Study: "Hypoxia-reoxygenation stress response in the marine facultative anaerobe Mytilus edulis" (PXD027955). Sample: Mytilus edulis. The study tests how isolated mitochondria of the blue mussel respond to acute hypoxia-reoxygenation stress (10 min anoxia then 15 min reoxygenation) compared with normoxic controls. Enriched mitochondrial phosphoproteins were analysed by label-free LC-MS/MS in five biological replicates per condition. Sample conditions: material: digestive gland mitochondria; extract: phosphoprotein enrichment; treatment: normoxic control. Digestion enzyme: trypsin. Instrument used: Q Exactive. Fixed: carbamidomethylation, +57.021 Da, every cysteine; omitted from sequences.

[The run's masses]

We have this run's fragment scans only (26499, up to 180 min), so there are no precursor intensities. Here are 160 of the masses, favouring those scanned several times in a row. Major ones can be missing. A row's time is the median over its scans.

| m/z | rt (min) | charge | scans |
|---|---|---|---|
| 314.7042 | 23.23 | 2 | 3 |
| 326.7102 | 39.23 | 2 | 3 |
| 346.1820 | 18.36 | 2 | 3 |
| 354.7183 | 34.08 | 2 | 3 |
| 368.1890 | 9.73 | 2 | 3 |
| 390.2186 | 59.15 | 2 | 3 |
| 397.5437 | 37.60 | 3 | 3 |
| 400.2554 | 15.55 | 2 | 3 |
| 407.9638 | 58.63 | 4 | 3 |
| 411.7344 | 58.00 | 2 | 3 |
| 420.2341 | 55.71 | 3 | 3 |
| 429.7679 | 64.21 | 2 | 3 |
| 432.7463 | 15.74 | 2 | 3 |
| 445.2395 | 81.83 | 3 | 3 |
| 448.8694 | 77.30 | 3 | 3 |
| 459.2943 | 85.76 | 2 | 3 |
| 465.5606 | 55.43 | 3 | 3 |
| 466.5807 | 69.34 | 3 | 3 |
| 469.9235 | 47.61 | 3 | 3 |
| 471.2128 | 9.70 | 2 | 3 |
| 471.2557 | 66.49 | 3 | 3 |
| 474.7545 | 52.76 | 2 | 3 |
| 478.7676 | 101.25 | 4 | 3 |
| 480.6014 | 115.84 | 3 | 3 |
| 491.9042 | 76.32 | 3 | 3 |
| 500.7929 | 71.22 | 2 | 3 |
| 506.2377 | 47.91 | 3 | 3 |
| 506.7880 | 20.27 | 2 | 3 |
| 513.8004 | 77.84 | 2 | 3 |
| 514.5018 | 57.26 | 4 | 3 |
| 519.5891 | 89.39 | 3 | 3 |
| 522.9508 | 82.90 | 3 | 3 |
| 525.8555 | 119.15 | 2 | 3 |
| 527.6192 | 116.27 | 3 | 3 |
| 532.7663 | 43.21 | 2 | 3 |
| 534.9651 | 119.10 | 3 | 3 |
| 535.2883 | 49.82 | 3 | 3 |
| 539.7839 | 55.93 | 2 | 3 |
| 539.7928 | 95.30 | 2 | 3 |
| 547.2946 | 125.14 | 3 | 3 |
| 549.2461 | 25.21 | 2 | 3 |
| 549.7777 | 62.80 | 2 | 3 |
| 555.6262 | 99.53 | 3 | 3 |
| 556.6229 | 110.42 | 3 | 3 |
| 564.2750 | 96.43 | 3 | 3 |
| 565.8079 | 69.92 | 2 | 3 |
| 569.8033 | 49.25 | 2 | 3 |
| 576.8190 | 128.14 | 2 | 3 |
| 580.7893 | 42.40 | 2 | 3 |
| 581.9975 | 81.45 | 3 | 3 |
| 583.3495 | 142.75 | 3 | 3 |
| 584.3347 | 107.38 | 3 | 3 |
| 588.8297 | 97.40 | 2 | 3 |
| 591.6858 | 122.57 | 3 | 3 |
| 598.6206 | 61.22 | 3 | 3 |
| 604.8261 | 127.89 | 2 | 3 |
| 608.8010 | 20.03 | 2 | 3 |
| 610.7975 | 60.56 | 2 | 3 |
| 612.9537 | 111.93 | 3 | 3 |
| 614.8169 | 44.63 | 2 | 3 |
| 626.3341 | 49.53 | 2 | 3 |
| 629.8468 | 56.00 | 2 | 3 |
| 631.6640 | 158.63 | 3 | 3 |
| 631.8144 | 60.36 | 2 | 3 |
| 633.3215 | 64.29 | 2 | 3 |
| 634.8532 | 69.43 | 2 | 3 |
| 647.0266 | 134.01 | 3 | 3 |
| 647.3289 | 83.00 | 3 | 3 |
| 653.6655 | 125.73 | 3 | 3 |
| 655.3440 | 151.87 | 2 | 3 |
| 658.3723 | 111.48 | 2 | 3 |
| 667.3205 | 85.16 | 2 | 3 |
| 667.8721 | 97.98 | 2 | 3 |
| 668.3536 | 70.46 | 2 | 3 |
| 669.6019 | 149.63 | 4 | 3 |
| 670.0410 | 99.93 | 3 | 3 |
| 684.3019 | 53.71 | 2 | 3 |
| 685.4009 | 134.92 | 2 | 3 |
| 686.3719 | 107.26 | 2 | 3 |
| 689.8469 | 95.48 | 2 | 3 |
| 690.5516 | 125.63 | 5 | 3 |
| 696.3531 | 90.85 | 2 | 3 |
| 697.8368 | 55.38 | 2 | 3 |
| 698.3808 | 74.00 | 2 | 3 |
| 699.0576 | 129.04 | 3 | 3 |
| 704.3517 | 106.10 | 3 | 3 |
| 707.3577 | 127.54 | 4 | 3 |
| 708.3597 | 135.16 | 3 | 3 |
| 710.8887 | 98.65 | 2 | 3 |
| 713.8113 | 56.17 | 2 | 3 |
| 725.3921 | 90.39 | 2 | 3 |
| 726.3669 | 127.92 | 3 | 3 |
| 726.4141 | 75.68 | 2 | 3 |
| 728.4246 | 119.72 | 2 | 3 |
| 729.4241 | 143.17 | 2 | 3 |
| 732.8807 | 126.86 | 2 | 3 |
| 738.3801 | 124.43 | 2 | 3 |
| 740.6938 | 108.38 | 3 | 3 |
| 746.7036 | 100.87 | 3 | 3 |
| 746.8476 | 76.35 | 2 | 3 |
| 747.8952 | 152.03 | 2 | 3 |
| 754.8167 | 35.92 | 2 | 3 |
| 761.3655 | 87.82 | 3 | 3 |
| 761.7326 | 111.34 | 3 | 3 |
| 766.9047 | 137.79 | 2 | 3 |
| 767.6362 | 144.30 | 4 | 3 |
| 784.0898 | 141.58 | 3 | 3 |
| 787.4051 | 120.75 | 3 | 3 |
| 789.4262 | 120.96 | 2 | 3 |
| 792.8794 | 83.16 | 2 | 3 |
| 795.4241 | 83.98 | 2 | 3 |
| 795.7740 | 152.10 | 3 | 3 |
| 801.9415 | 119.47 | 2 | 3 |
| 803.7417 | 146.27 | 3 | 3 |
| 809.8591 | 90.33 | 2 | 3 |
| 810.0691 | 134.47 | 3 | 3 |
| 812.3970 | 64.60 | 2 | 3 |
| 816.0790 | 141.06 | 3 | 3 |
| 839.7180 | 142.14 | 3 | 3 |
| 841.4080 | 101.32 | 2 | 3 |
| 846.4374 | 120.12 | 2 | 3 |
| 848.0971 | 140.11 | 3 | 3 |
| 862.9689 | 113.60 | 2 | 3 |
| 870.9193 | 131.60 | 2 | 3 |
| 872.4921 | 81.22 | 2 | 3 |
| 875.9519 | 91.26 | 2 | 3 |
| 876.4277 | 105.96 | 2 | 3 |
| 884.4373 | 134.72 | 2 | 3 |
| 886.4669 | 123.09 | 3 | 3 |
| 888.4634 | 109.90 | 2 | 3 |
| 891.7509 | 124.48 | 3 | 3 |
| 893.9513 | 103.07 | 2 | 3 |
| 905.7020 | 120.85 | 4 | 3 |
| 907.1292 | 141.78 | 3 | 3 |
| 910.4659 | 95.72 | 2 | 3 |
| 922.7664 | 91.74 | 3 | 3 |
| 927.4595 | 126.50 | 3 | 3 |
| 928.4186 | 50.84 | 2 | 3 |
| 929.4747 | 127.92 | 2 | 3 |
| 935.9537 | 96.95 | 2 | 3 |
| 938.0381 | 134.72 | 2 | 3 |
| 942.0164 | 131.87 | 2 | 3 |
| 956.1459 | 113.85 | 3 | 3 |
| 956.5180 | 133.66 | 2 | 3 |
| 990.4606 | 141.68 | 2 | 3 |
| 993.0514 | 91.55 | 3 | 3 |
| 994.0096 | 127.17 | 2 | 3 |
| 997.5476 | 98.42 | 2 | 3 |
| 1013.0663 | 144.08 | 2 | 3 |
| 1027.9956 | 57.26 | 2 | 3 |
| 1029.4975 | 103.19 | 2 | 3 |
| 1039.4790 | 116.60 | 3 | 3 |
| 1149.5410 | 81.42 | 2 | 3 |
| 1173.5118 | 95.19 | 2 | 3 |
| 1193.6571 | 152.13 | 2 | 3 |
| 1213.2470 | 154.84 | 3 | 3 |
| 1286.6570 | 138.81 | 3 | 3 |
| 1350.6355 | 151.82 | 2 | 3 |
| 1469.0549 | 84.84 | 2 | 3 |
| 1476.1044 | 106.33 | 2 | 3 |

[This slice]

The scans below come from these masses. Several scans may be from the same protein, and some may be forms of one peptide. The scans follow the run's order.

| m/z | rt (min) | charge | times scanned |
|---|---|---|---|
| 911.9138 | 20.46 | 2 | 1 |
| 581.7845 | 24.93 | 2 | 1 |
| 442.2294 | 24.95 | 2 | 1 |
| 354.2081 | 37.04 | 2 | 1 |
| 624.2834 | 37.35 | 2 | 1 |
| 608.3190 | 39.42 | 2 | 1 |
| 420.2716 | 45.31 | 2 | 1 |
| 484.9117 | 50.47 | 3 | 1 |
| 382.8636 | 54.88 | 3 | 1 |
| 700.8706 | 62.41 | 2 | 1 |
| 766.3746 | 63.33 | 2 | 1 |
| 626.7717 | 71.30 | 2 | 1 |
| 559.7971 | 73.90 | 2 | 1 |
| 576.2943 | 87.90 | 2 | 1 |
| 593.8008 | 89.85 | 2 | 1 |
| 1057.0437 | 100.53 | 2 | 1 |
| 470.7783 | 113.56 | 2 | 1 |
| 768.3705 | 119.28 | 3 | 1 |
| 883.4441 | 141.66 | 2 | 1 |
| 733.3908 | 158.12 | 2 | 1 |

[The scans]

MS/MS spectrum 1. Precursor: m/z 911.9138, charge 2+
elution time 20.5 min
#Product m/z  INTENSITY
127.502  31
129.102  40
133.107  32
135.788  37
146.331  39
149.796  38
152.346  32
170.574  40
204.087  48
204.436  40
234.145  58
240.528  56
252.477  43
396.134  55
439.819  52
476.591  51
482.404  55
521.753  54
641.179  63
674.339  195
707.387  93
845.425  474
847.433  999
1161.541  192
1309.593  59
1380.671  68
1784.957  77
Suggested sequence: no reliable match

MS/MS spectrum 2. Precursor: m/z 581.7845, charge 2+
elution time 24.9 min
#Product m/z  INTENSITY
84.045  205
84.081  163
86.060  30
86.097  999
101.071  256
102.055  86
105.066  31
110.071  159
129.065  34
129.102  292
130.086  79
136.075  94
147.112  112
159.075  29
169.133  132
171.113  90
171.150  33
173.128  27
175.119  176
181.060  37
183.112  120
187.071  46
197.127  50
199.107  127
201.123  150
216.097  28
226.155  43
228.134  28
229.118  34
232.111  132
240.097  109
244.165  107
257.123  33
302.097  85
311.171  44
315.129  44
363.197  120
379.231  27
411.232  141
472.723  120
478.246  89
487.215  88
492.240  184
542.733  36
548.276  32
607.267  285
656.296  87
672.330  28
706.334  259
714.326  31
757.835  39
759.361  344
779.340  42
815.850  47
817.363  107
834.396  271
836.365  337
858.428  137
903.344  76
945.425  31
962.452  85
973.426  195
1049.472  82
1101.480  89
Suggested sequence: LSQQVDESTR (prob. 0.90)
From: ABCC4 (MEDL_68460, A0A8S3VP58)
Peak annotations: imm(E-H2O) = 84.045; imm(L/I) = 86.097; imm(Q) = 101.071; imm(E) = 102.055; a2 = 173.128; y1 = 175.119; b2-H2O = 183.112; b2 = 201.123; b3-H2O = 311.171; y3 = 363.197; y8-H2O^2 = 472.723; y4 = 492.240; y5 = 607.267; y6 = 706.334; y7-NH3 = 817.363; y7 = 834.396; y8-NH3 = 945.425; y8 = 962.452

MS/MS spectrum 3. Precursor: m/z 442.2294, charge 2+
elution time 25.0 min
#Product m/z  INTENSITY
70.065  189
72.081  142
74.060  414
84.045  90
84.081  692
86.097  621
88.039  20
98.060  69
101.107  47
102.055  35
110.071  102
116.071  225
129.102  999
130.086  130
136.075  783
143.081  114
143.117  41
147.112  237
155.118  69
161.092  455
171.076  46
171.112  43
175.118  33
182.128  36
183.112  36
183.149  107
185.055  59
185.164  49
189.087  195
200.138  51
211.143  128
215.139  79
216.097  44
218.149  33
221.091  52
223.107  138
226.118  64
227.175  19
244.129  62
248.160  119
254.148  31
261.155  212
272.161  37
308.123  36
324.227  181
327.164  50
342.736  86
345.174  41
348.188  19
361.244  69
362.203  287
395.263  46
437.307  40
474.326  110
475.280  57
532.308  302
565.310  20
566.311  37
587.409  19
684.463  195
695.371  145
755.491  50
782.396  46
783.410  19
Suggested sequence: TSYGINTK (prob. 0.75)
Peak annotations: a1 = 74.060; imm(K-NH3) = 84.081; imm(L/I) = 86.097; imm(K) = 101.107; y1-H2O = 129.102; y1-NH3 = 130.086; imm(Y) = 136.075; int(GI-CO) = 143.117; y1 = 147.112; a2 = 161.092; b2-H2O = 171.076; int(GI) = 171.112; b2 = 189.087; int(NT) = 216.097; int(YG) = 221.091; y2 = 248.160; int(SYG) = 308.123; y3-NH3 = 345.174; y6^2 = 348.188; y3 = 362.203; y5 = 532.308; y6 = 695.371; y7 = 782.396
Another precursor seems to contribute: KAPILITK, charge 2, m/z 442.30; its peaks: b2 = 200.138; y3 = 361.244; y4 = 474.326; y5 = 587.409; y6 = 684.463

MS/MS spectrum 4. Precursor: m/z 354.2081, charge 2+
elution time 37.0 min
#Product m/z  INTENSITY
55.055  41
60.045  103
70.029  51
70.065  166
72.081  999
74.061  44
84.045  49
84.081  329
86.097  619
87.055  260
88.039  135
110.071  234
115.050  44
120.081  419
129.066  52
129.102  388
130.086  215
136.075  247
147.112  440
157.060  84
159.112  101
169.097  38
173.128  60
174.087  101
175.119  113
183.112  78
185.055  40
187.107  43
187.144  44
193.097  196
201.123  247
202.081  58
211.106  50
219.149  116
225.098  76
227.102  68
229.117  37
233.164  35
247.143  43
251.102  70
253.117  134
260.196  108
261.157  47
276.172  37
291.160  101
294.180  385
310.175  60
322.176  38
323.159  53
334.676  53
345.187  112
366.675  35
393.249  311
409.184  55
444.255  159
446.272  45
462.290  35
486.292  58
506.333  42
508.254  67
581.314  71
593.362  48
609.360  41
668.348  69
Suggested sequence: SVIGGFK (prob. 0.75)
From: MYND-type domain-containing protein (MEDL_33293, A0A8S3SNV8), if the peptide is right
Peak annotations: a1 = 60.045; imm(V) = 72.081; imm(K-NH3) = 84.081; imm(L/I) = 86.097; imm(F) = 120.081; y1-H2O = 129.102; y1-NH3 = 130.086; y1 = 147.112; a2 = 159.112; b2-H2O = 169.097; b2 = 187.107; y5^2 = 261.157; y2-H2O = 276.172; y2 = 294.180

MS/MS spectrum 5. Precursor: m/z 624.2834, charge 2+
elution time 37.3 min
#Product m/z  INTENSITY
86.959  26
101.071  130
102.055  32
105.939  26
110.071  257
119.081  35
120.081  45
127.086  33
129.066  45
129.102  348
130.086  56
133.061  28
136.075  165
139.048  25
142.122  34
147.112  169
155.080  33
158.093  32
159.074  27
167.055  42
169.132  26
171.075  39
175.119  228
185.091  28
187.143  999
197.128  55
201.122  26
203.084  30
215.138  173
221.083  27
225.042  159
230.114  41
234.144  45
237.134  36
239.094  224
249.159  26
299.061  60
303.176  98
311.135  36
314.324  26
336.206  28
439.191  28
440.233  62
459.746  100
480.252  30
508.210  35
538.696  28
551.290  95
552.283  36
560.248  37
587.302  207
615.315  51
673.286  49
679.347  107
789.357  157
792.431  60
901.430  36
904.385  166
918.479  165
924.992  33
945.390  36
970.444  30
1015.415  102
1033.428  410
Suggested sequence: TIEDSDFHGAR (prob. 0.99)
From: Protein BCCIP homolog (MEDL_24754, A0A8S3RWG5)
Peak annotations: int(GA-CO) = 101.071; imm(E) = 102.055; imm(H) = 110.071; imm(F) = 120.081; int(GA) = 129.066; y1-NH3 = 158.093; y1 = 175.119; a2 = 187.143; b2-H2O = 197.128; b2 = 215.138; y3 = 303.176; y4 = 440.233; y9-H2O^2 = 508.210; y5 = 587.302; y7 = 789.357; y8 = 904.385; b8 = 945.390; y9-H2O = 1015.415; y9 = 1033.428

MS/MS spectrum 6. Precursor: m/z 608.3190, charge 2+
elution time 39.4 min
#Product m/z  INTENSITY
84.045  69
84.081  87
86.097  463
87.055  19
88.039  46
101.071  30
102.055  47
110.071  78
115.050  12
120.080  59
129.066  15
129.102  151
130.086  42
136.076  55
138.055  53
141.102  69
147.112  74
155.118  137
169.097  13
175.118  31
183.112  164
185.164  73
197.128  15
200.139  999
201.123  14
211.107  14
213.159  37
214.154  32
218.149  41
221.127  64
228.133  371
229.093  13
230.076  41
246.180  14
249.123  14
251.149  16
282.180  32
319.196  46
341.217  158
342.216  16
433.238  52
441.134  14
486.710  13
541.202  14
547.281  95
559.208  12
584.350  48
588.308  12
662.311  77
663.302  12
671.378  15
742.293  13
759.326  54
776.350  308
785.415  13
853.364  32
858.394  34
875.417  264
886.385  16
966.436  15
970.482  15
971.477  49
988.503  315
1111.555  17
Suggested sequence: NILVNDNNTAK (prob. 0.99)
From: Tyrosine-protein kinase (MEDL_5150, A0A8S3PZU0)
Peak annotations: imm(K-NH3) = 84.081; imm(L/I) = 86.097; a1 = 87.055; imm(D) = 88.039; y1-H2O = 129.102; y1-NH3 = 130.086; y1 = 147.112; int(LV-CO) = 185.164; a2 = 200.139; y2-NH3 = 201.123; b2-NH3 = 211.107; int(LV) = 213.159; y2 = 218.149; b2 = 228.133; int(NN) = 229.093; int(ND) = 230.076; y3 = 319.196; b3 = 341.217; y4 = 433.238; y5 = 547.281; y6 = 662.311; y7-NH3 = 759.326; y7 = 776.350; y8-NH3 = 858.394; y8 = 875.417; y9-H2O = 970.482; y9-NH3 = 971.477; y9 = 988.503

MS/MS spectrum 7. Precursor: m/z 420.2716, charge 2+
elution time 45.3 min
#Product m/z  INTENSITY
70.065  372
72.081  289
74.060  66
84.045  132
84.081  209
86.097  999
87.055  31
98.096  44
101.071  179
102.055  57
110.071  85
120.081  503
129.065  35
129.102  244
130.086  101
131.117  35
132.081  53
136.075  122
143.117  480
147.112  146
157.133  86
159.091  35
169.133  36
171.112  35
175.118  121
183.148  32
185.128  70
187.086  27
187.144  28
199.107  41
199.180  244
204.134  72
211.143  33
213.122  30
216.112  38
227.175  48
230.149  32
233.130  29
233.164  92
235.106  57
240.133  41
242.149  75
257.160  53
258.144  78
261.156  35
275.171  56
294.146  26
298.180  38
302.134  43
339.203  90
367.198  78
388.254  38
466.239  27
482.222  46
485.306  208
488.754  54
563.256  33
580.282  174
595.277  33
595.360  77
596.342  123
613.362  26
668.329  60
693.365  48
Suggested sequence: LLQPLQK (prob. 0.99)
From: Tyrosine-protein kinase (MEDL_5150, A0A8S3PZU0)
Peak annotations: imm(P) = 70.065; imm(Q-NH3) = 84.045; imm(K-NH3) = 84.081; imm(L/I) = 86.097; imm(Q) = 101.071; y1-H2O = 129.102; y1-NH3 = 130.086; y1 = 147.112; a2 = 199.180; b2 = 227.175; y2-H2O = 257.160; y2-NH3 = 258.144; y2 = 275.171; int(LQP) = 339.203; y3 = 388.254; y4 = 485.306; y5-NH3 = 596.342; y5 = 613.362

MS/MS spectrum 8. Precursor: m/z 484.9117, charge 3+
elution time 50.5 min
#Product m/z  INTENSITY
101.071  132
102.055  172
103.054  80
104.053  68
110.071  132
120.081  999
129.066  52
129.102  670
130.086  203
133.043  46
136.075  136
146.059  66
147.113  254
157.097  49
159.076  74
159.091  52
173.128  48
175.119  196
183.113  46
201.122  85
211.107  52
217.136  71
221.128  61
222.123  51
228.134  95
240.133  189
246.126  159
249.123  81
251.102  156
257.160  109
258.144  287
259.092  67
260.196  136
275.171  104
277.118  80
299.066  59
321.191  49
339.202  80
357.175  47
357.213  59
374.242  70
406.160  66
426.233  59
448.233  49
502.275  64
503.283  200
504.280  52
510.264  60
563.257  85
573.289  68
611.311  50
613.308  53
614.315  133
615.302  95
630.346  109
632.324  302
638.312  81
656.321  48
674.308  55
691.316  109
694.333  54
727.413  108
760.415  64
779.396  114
Suggested sequence: EKVSETFEEVQK (prob. 0.99)
From: TIM44 (MEDL_51466, A0A8S3U6B7)
Peak annotations: imm(Q) = 101.071; a1 = 102.055; imm(F) = 120.081; y1-H2O = 129.102; y1-NH3 = 130.086; y1 = 147.113; int(TF-CO) = 221.128; int(VQ) = 228.134; b2-H2O = 240.133; int(TF) = 249.123; y2-H2O = 257.160; b2 = 258.144; int(EE) = 259.092; y2 = 275.171; int(FE) = 277.118; b3-H2O = 339.202; int(EVQ) = 357.175; b3 = 357.213; y3 = 374.242; int(FEE) = 406.160; b4-H2O = 426.233; y4 = 503.283; b5 = 573.289; y5-H2O = 614.315; y5-NH3 = 615.302; y5 = 632.324; b6-H2O = 656.321; y6 = 779.396

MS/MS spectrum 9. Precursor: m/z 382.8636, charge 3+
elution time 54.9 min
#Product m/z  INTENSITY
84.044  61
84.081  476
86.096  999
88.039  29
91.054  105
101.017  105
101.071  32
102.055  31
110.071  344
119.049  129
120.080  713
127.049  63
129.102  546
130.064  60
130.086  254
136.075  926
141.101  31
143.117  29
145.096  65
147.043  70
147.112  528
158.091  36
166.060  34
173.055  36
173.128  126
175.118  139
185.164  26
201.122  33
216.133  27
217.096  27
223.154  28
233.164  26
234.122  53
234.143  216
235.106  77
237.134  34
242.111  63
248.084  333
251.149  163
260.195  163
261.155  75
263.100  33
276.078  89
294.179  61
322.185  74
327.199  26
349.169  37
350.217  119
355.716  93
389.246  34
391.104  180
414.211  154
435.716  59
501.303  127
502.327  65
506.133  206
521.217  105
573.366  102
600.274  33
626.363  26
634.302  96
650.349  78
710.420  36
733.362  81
Suggested sequence: YLHVLGDDSK (prob. 0.99)
From: Ndh1 (MEDL_9271, A0A8S3QIA2)
Peak annotations: imm(K-NH3) = 84.081; imm(L/I) = 86.096; imm(D) = 88.039; imm(H) = 110.071; y1-H2O = 129.102; y1-NH3 = 130.086; imm(Y) = 136.075; y1 = 147.112; int(GD) = 173.055; y2-H2O = 216.133; int(LH-CO) = 223.154; y2 = 234.143; int(HV) = 237.134; int(LH) = 251.149; y3 = 349.169; int(LHV) = 350.217; b3 = 414.211; y8^2 = 435.716; y5 = 521.217; b5 = 626.363; y6 = 634.302; y7 = 733.362

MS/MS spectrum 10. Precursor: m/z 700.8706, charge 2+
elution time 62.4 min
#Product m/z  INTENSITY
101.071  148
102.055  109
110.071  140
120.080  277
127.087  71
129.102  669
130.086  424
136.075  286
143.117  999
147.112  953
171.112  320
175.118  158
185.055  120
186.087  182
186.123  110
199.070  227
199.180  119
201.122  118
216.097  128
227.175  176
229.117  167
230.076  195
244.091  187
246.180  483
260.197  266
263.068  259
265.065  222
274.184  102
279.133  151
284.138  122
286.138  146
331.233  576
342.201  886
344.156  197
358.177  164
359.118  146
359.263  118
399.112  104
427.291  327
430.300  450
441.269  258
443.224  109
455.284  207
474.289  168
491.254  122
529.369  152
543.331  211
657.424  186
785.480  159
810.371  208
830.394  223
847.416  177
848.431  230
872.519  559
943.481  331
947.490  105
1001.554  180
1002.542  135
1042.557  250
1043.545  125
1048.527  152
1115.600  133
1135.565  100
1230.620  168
Suggested sequence: GIDNESQQVVAIK (prob. 0.99)
From: non-specific serine/threonine protein kinase (MEDL_63589, A0A8S3VAQ7)
Peak annotations: imm(Q) = 101.071; imm(E) = 102.055; y1-H2O = 129.102; y1-NH3 = 130.086; a2 = 143.117; y1 = 147.112; b2 = 171.112; y2 = 260.197; b3 = 286.138; y3 = 331.233; int(SQQ) = 344.156; int(DNE) = 359.118; y4 = 430.300; int(SQQV) = 443.224; y5 = 529.369; y6 = 657.424; y7 = 785.480; y8 = 872.519; y9 = 1001.554; y10 = 1115.600; y11 = 1230.620

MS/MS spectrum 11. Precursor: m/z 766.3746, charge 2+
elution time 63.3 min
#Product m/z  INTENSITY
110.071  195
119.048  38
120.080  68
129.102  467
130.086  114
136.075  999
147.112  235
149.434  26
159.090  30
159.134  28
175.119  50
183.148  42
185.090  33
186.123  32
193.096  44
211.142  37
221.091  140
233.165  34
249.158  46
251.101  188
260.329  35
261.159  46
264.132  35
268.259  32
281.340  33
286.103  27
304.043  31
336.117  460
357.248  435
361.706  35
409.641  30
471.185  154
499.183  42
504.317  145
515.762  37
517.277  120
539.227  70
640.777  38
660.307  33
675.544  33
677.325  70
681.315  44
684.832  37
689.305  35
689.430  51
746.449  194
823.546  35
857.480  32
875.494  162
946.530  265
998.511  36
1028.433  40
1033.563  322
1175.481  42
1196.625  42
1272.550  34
Suggested sequence: YGDYSAEGGKFPIK (prob. 0.99)
From: Tyrosine-protein kinase (MEDL_5150, A0A8S3PZU0)
Peak annotations: imm(F) = 120.080; y1-H2O = 129.102; y1-NH3 = 130.086; imm(Y) = 136.075; y1 = 147.112; int(PI-CO) = 183.148; int(GK) = 186.123; a2 = 193.096; int(PI) = 211.142; b2 = 221.091; int(YS) = 251.101; b3 = 336.117; y3 = 357.248; a4 = 471.185; b4 = 499.183; y4 = 504.317; y13^2 = 684.832; y6 = 689.430; y7 = 746.449; y8-H2O = 857.480; y8 = 875.494; y9 = 946.530; b10 = 1028.433; y10 = 1033.563; b11 = 1175.481; y11 = 1196.625; b12 = 1272.550

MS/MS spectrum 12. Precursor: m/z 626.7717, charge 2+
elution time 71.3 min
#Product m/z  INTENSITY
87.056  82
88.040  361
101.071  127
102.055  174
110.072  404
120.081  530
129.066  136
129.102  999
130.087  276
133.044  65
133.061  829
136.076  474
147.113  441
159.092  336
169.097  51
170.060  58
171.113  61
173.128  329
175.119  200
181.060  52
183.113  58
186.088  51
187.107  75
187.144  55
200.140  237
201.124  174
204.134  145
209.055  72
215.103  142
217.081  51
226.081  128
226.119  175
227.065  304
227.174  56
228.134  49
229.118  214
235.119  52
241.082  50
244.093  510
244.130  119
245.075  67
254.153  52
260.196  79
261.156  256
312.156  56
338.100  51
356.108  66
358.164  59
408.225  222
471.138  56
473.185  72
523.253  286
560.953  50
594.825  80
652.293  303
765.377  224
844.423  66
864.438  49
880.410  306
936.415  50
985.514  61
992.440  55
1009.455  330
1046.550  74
Suggested sequence: DQEDLEDFNK (prob. 0.98)
From: EF-hand domain-containing protein (MEDL_62387, A0A8S3VAT8)
Peak annotations: imm(N) = 87.056; a1 = 88.040; imm(Q) = 101.071; imm(E) = 102.055; imm(F) = 120.081; y1-H2O = 129.102; y1-NH3 = 130.087; y1 = 147.113; int(DL-CO) = 201.124; int(ED-CO) = 217.081; b2-H2O = 226.081; b2-NH3 = 227.065; int(DL) = 229.118; b2 = 244.093; y2-NH3 = 244.130; int(ED) = 245.075; y2 = 261.156; b3-NH3 = 356.108; int(EDL) = 358.164; y3 = 408.225; b4-NH3 = 471.138; int(DLED) = 473.185; y4 = 523.253; y5 = 652.293; y6 = 765.377; y7 = 880.410; y8 = 1009.455

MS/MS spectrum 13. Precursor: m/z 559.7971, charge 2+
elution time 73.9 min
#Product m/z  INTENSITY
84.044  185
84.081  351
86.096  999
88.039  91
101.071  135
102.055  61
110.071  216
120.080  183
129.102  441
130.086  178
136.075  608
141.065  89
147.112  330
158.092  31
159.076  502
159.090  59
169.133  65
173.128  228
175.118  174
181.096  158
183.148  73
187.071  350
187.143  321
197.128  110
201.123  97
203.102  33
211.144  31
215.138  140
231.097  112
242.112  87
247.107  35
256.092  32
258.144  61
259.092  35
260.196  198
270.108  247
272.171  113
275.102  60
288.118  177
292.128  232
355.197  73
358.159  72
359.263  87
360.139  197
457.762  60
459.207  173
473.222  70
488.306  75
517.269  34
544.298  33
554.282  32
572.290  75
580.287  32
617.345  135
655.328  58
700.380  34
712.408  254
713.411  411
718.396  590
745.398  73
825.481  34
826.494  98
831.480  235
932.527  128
Suggested sequence: DATLTEEVIK (prob. 0.90)
From: Serine/threonine protein phosphatase 2A regulatory subunit (MEDL_34113, A0A8S3SV87)
Peak annotations: imm(E-H2O) = 84.044; imm(K-NH3) = 84.081; imm(L/I) = 86.096; a1 = 88.039; imm(E) = 102.055; y1-H2O = 129.102; y1-NH3 = 130.086; y1 = 147.112; a2 = 159.076; b2 = 187.071; int(TL-CO) = 187.143; int(TL-H2O) = 197.128; int(TE-CO) = 203.102; int(TL) = 215.138; int(TE) = 231.097; int(EE) = 259.092; y2 = 260.196; b3-H2O = 270.108; b3 = 288.118; int(EEV) = 358.159; y3 = 359.263; int(TEE) = 360.139; y8-H2O^2 = 457.762; int(TEEV) = 459.207; int(LTEE) = 473.222; y4 = 488.306; y5 = 617.345; y6-H2O = 700.380; y6 = 718.396; y7 = 831.480; y8 = 932.527

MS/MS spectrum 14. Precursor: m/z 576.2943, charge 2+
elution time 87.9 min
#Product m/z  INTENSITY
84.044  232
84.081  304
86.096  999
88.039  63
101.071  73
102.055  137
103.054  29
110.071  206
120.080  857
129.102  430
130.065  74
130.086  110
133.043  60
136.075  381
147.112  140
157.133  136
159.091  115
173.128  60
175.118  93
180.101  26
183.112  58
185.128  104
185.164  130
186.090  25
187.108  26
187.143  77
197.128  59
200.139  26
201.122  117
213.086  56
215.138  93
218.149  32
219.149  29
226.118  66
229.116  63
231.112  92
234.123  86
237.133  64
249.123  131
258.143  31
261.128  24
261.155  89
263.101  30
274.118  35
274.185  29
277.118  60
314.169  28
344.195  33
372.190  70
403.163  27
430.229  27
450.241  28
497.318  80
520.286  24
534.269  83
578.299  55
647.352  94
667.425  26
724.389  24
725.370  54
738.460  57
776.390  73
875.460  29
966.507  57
Suggested sequence: EFVELCLNK (prob. 0.99)
From: non-specific serine/threonine protein kinase (MEDL_63589, A0A8S3VAQ7)
Peak annotations: imm(E-H2O) = 84.044; imm(K-NH3) = 84.081; imm(L/I) = 86.096; a1 = 102.055; imm(F) = 120.080; y1-H2O = 129.102; y1-NH3 = 130.086; imm(C(cam)) = 133.043; y1 = 147.112; a2 = 249.123; y2 = 261.155; b2 = 277.118; int(ELC) = 403.163; y4 = 534.269; y5 = 647.352; y6 = 776.390; y7 = 875.460

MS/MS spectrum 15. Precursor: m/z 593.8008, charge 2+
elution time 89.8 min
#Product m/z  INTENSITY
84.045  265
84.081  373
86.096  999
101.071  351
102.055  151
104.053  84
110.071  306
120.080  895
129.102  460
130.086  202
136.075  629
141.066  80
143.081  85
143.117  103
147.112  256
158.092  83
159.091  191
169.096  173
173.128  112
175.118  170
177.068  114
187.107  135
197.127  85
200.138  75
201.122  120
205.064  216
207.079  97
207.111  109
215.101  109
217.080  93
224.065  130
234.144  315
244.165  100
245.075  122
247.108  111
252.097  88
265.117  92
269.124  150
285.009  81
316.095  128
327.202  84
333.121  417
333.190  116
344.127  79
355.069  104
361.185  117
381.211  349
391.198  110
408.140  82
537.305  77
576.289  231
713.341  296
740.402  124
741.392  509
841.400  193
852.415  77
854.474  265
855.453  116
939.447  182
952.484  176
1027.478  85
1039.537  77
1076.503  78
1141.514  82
Suggested sequence: M[Oxidation]GQLFGGVFSK (prob. 0.99)
From: TIM44 (MEDL_51466, A0A8S3U6B7)
Peak annotations: imm(Q-NH3) = 84.045; imm(K-NH3) = 84.081; imm(L/I) = 86.096; imm(Q) = 101.071; imm(M) = 104.053; imm(F) = 120.080; y1-H2O = 129.102; y1-NH3 = 130.086; b2-CH4SO = 141.066; y1 = 147.112; a2 = 177.068; b2 = 205.064; y2 = 234.144; b3-CH4SO = 269.124; b3-NH3 = 316.095; b3 = 333.121; int(FGGV) = 361.185; y3 = 381.211; int(GVFS) = 391.198; y5 = 537.305; y7 = 741.392; y8 = 854.474
Another precursor seems to contribute: VDEYMNWQHWNTR, charge 3, m/z 593.59; its peaks: y1 = 175.118; b2 = 215.101; y4 = 576.289; y5 = 713.341; y6 = 841.400; y7 = 1027.478

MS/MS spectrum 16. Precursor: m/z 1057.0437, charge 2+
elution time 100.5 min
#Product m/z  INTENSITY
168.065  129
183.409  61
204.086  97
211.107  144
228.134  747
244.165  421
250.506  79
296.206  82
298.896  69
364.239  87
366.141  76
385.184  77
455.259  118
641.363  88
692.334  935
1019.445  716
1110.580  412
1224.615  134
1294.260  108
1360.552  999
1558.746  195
Suggested sequence: VQINVGGGYNPTTGYFTVPK isolated at M+1 (prob. 0.90)
From: C1QL (MEDL_7142, A0A8S3QDP9)
Peak annotations: b2-NH3 = 211.107; b2 = 228.134; y2 = 244.165; b4 = 455.259; y10 = 1110.580; y11 = 1224.615; y15 = 1558.746

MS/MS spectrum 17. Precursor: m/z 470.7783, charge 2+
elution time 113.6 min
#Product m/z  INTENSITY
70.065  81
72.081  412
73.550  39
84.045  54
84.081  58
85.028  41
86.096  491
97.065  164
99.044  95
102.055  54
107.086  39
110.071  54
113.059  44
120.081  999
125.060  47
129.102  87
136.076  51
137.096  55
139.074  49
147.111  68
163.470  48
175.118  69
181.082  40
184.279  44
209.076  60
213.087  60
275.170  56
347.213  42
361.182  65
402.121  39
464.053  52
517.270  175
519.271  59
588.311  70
Suggested sequence: not identified

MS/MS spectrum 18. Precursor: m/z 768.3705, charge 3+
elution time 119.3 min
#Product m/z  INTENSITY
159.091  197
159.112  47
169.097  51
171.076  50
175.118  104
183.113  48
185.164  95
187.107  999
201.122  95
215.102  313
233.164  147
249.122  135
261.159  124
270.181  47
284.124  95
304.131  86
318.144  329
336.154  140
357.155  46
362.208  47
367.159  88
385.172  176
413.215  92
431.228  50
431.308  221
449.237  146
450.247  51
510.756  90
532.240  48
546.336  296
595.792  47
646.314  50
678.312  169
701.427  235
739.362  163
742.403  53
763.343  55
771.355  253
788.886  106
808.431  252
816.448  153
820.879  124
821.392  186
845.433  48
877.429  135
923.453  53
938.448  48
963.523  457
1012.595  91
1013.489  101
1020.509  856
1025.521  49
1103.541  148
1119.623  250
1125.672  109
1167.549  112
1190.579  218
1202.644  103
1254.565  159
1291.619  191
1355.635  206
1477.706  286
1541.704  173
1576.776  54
Suggested sequence: DVSTFLVWTSM[Oxidation]PDFDDRKK (prob. 0.99)
From: CYC1 (MEDL_29731, A0A8S3S9P6)
Peak annotations: imm(W) = 159.091; a2 = 187.107; b2 = 215.102; int(FL-CO) = 233.164; int(TF) = 249.122; int(FL) = 261.159; b3-H2O = 284.124; int(STF-H2O) = 318.144; int(STF) = 336.154; int(TFL) = 362.208; b4-H2O = 385.172; y3 = 431.308; int(STFL) = 449.237; y8^2 = 510.756; b5-H2O = 532.240; y4 = 546.336; y11-CH4SO^2 = 646.314; y11^2 = 678.312; y12^2 = 771.355; y13-CH4SO^2 = 788.886; y6 = 808.431; y13^2 = 820.879; y14-CH4SO^2 = 845.433; y14^2 = 877.429; y7 = 923.453; y8 = 1020.509; y9-CH4SO = 1103.541; y9 = 1167.549; y10-CH4SO = 1190.579; y10 = 1254.565; y11-CH4SO = 1291.619; y11 = 1355.635; y12-CH4SO = 1477.706; y12 = 1541.704; y13-CH4SO = 1576.776

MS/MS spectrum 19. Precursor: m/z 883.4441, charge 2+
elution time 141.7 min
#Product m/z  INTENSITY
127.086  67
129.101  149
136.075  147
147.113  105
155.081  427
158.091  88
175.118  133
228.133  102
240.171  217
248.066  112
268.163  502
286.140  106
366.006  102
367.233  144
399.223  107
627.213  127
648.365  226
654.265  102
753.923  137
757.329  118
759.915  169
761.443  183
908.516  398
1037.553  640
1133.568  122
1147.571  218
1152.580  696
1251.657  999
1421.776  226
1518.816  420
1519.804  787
Suggested sequence: SCPGIVDEFLTSVVSR (prob. 0.99)
From: non-specific serine/threonine protein kinase (MEDL_63589, A0A8S3VAQ7)
Peak annotations: int(PG-CO) = 127.086; int(PG) = 155.081; y1-NH3 = 158.091; y1 = 175.118; b2 = 248.066; int(PGI) = 268.163; int(PGIV) = 367.233; y6 = 648.365; y14^2 = 759.915; y7 = 761.443; y8 = 908.516; y9 = 1037.553; y10 = 1152.580; y11 = 1251.657; y13 = 1421.776; y14 = 1518.816

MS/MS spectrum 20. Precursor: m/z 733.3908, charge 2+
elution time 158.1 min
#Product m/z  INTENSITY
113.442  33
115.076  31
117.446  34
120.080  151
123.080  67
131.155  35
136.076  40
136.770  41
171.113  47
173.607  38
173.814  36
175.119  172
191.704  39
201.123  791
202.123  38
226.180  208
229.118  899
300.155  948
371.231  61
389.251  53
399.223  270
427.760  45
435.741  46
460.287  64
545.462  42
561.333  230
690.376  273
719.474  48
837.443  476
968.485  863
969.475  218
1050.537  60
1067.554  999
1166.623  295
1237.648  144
Suggested sequence: no reliable match

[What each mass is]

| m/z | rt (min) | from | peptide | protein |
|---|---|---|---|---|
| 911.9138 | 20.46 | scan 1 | unassigned | - |
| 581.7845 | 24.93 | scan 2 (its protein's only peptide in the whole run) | LSQQVDESTR | ABCC4 (A0A8S3VP58) (rests on one peptide) |
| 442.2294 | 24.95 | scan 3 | TSYGINTK (uncertain) | - |
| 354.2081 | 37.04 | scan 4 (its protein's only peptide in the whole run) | SVIGGFK (uncertain) | MYND-type domain-containing protein (A0A8S3SNV8), if the peptide is right (rests on one peptide) |
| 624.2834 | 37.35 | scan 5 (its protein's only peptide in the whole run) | TIEDSDFHGAR | Protein BCCIP homolog (A0A8S3RWG5) (rests on one peptide) |
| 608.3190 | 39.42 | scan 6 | NILVNDNNTAK | Tyrosine-protein kinase (A0A8S3PZU0) |
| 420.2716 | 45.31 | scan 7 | LLQPLQK | Tyrosine-protein kinase (A0A8S3PZU0) |
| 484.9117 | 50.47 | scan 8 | EKVSETFEEVQK | TIM44 (A0A8S3U6B7) |
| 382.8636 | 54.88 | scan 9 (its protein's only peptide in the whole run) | YLHVLGDDSK | Ndh1 (A0A8S3QIA2) (rests on one peptide) |
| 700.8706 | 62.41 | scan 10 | GIDNESQQVVAIK | non-specific serine/threonine protein kinase (A0A8S3VAQ7) |
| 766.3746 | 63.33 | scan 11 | YGDYSAEGGKFPIK | Tyrosine-protein kinase (A0A8S3PZU0) |
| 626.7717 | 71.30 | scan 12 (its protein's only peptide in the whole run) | DQEDLEDFNK | EF-hand domain-containing protein (A0A8S3VAT8) (rests on one peptide) |
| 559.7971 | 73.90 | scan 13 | DATLTEEVIK | Serine/threonine protein phosphatase 2A regulatory subunit (A0A8S3SV87) |
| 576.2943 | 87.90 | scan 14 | EFVELCLNK | non-specific serine/threonine protein kinase (A0A8S3VAQ7) |
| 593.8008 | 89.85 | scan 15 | M[Oxidation]GQLFGGVFSK | TIM44 (A0A8S3U6B7) |
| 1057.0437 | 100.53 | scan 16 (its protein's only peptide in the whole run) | VQINVGGGYNPTTGYFTVPK isolated at M+1 | C1QL (A0A8S3QDP9) (rests on one peptide) |
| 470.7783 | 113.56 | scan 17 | unassigned | - |
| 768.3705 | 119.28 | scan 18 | DVSTFLVWTSM[Oxidation]PDFDDRKK | CYC1 (A0A8S3S9P6) |
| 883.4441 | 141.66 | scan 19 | SCPGIVDEFLTSVVSR | non-specific serine/threonine protein kinase (A0A8S3VAQ7) |
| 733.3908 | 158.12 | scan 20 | unassigned | - |

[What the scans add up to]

- Scans 6, 7 and 11: 3 peptides of Tyrosine-protein kinase (MEDL_5150, A0A8S3PZU0). These scans cover residues 166-172, 316-326 and 335-348 of its 445 residues.
- Scans 8 and 15: 2 peptides of TIM44 (MEDL_51466, A0A8S3U6B7). These scans cover residues 140-151 and 322-332 of its 389 residues.
- Scans 10, 14 and 19: 3 peptides of non-specific serine/threonine protein kinase (MEDL_63589, A0A8S3VAQ7). These scans cover residues 46-58, 254-262 and 547-562 of its 584 residues.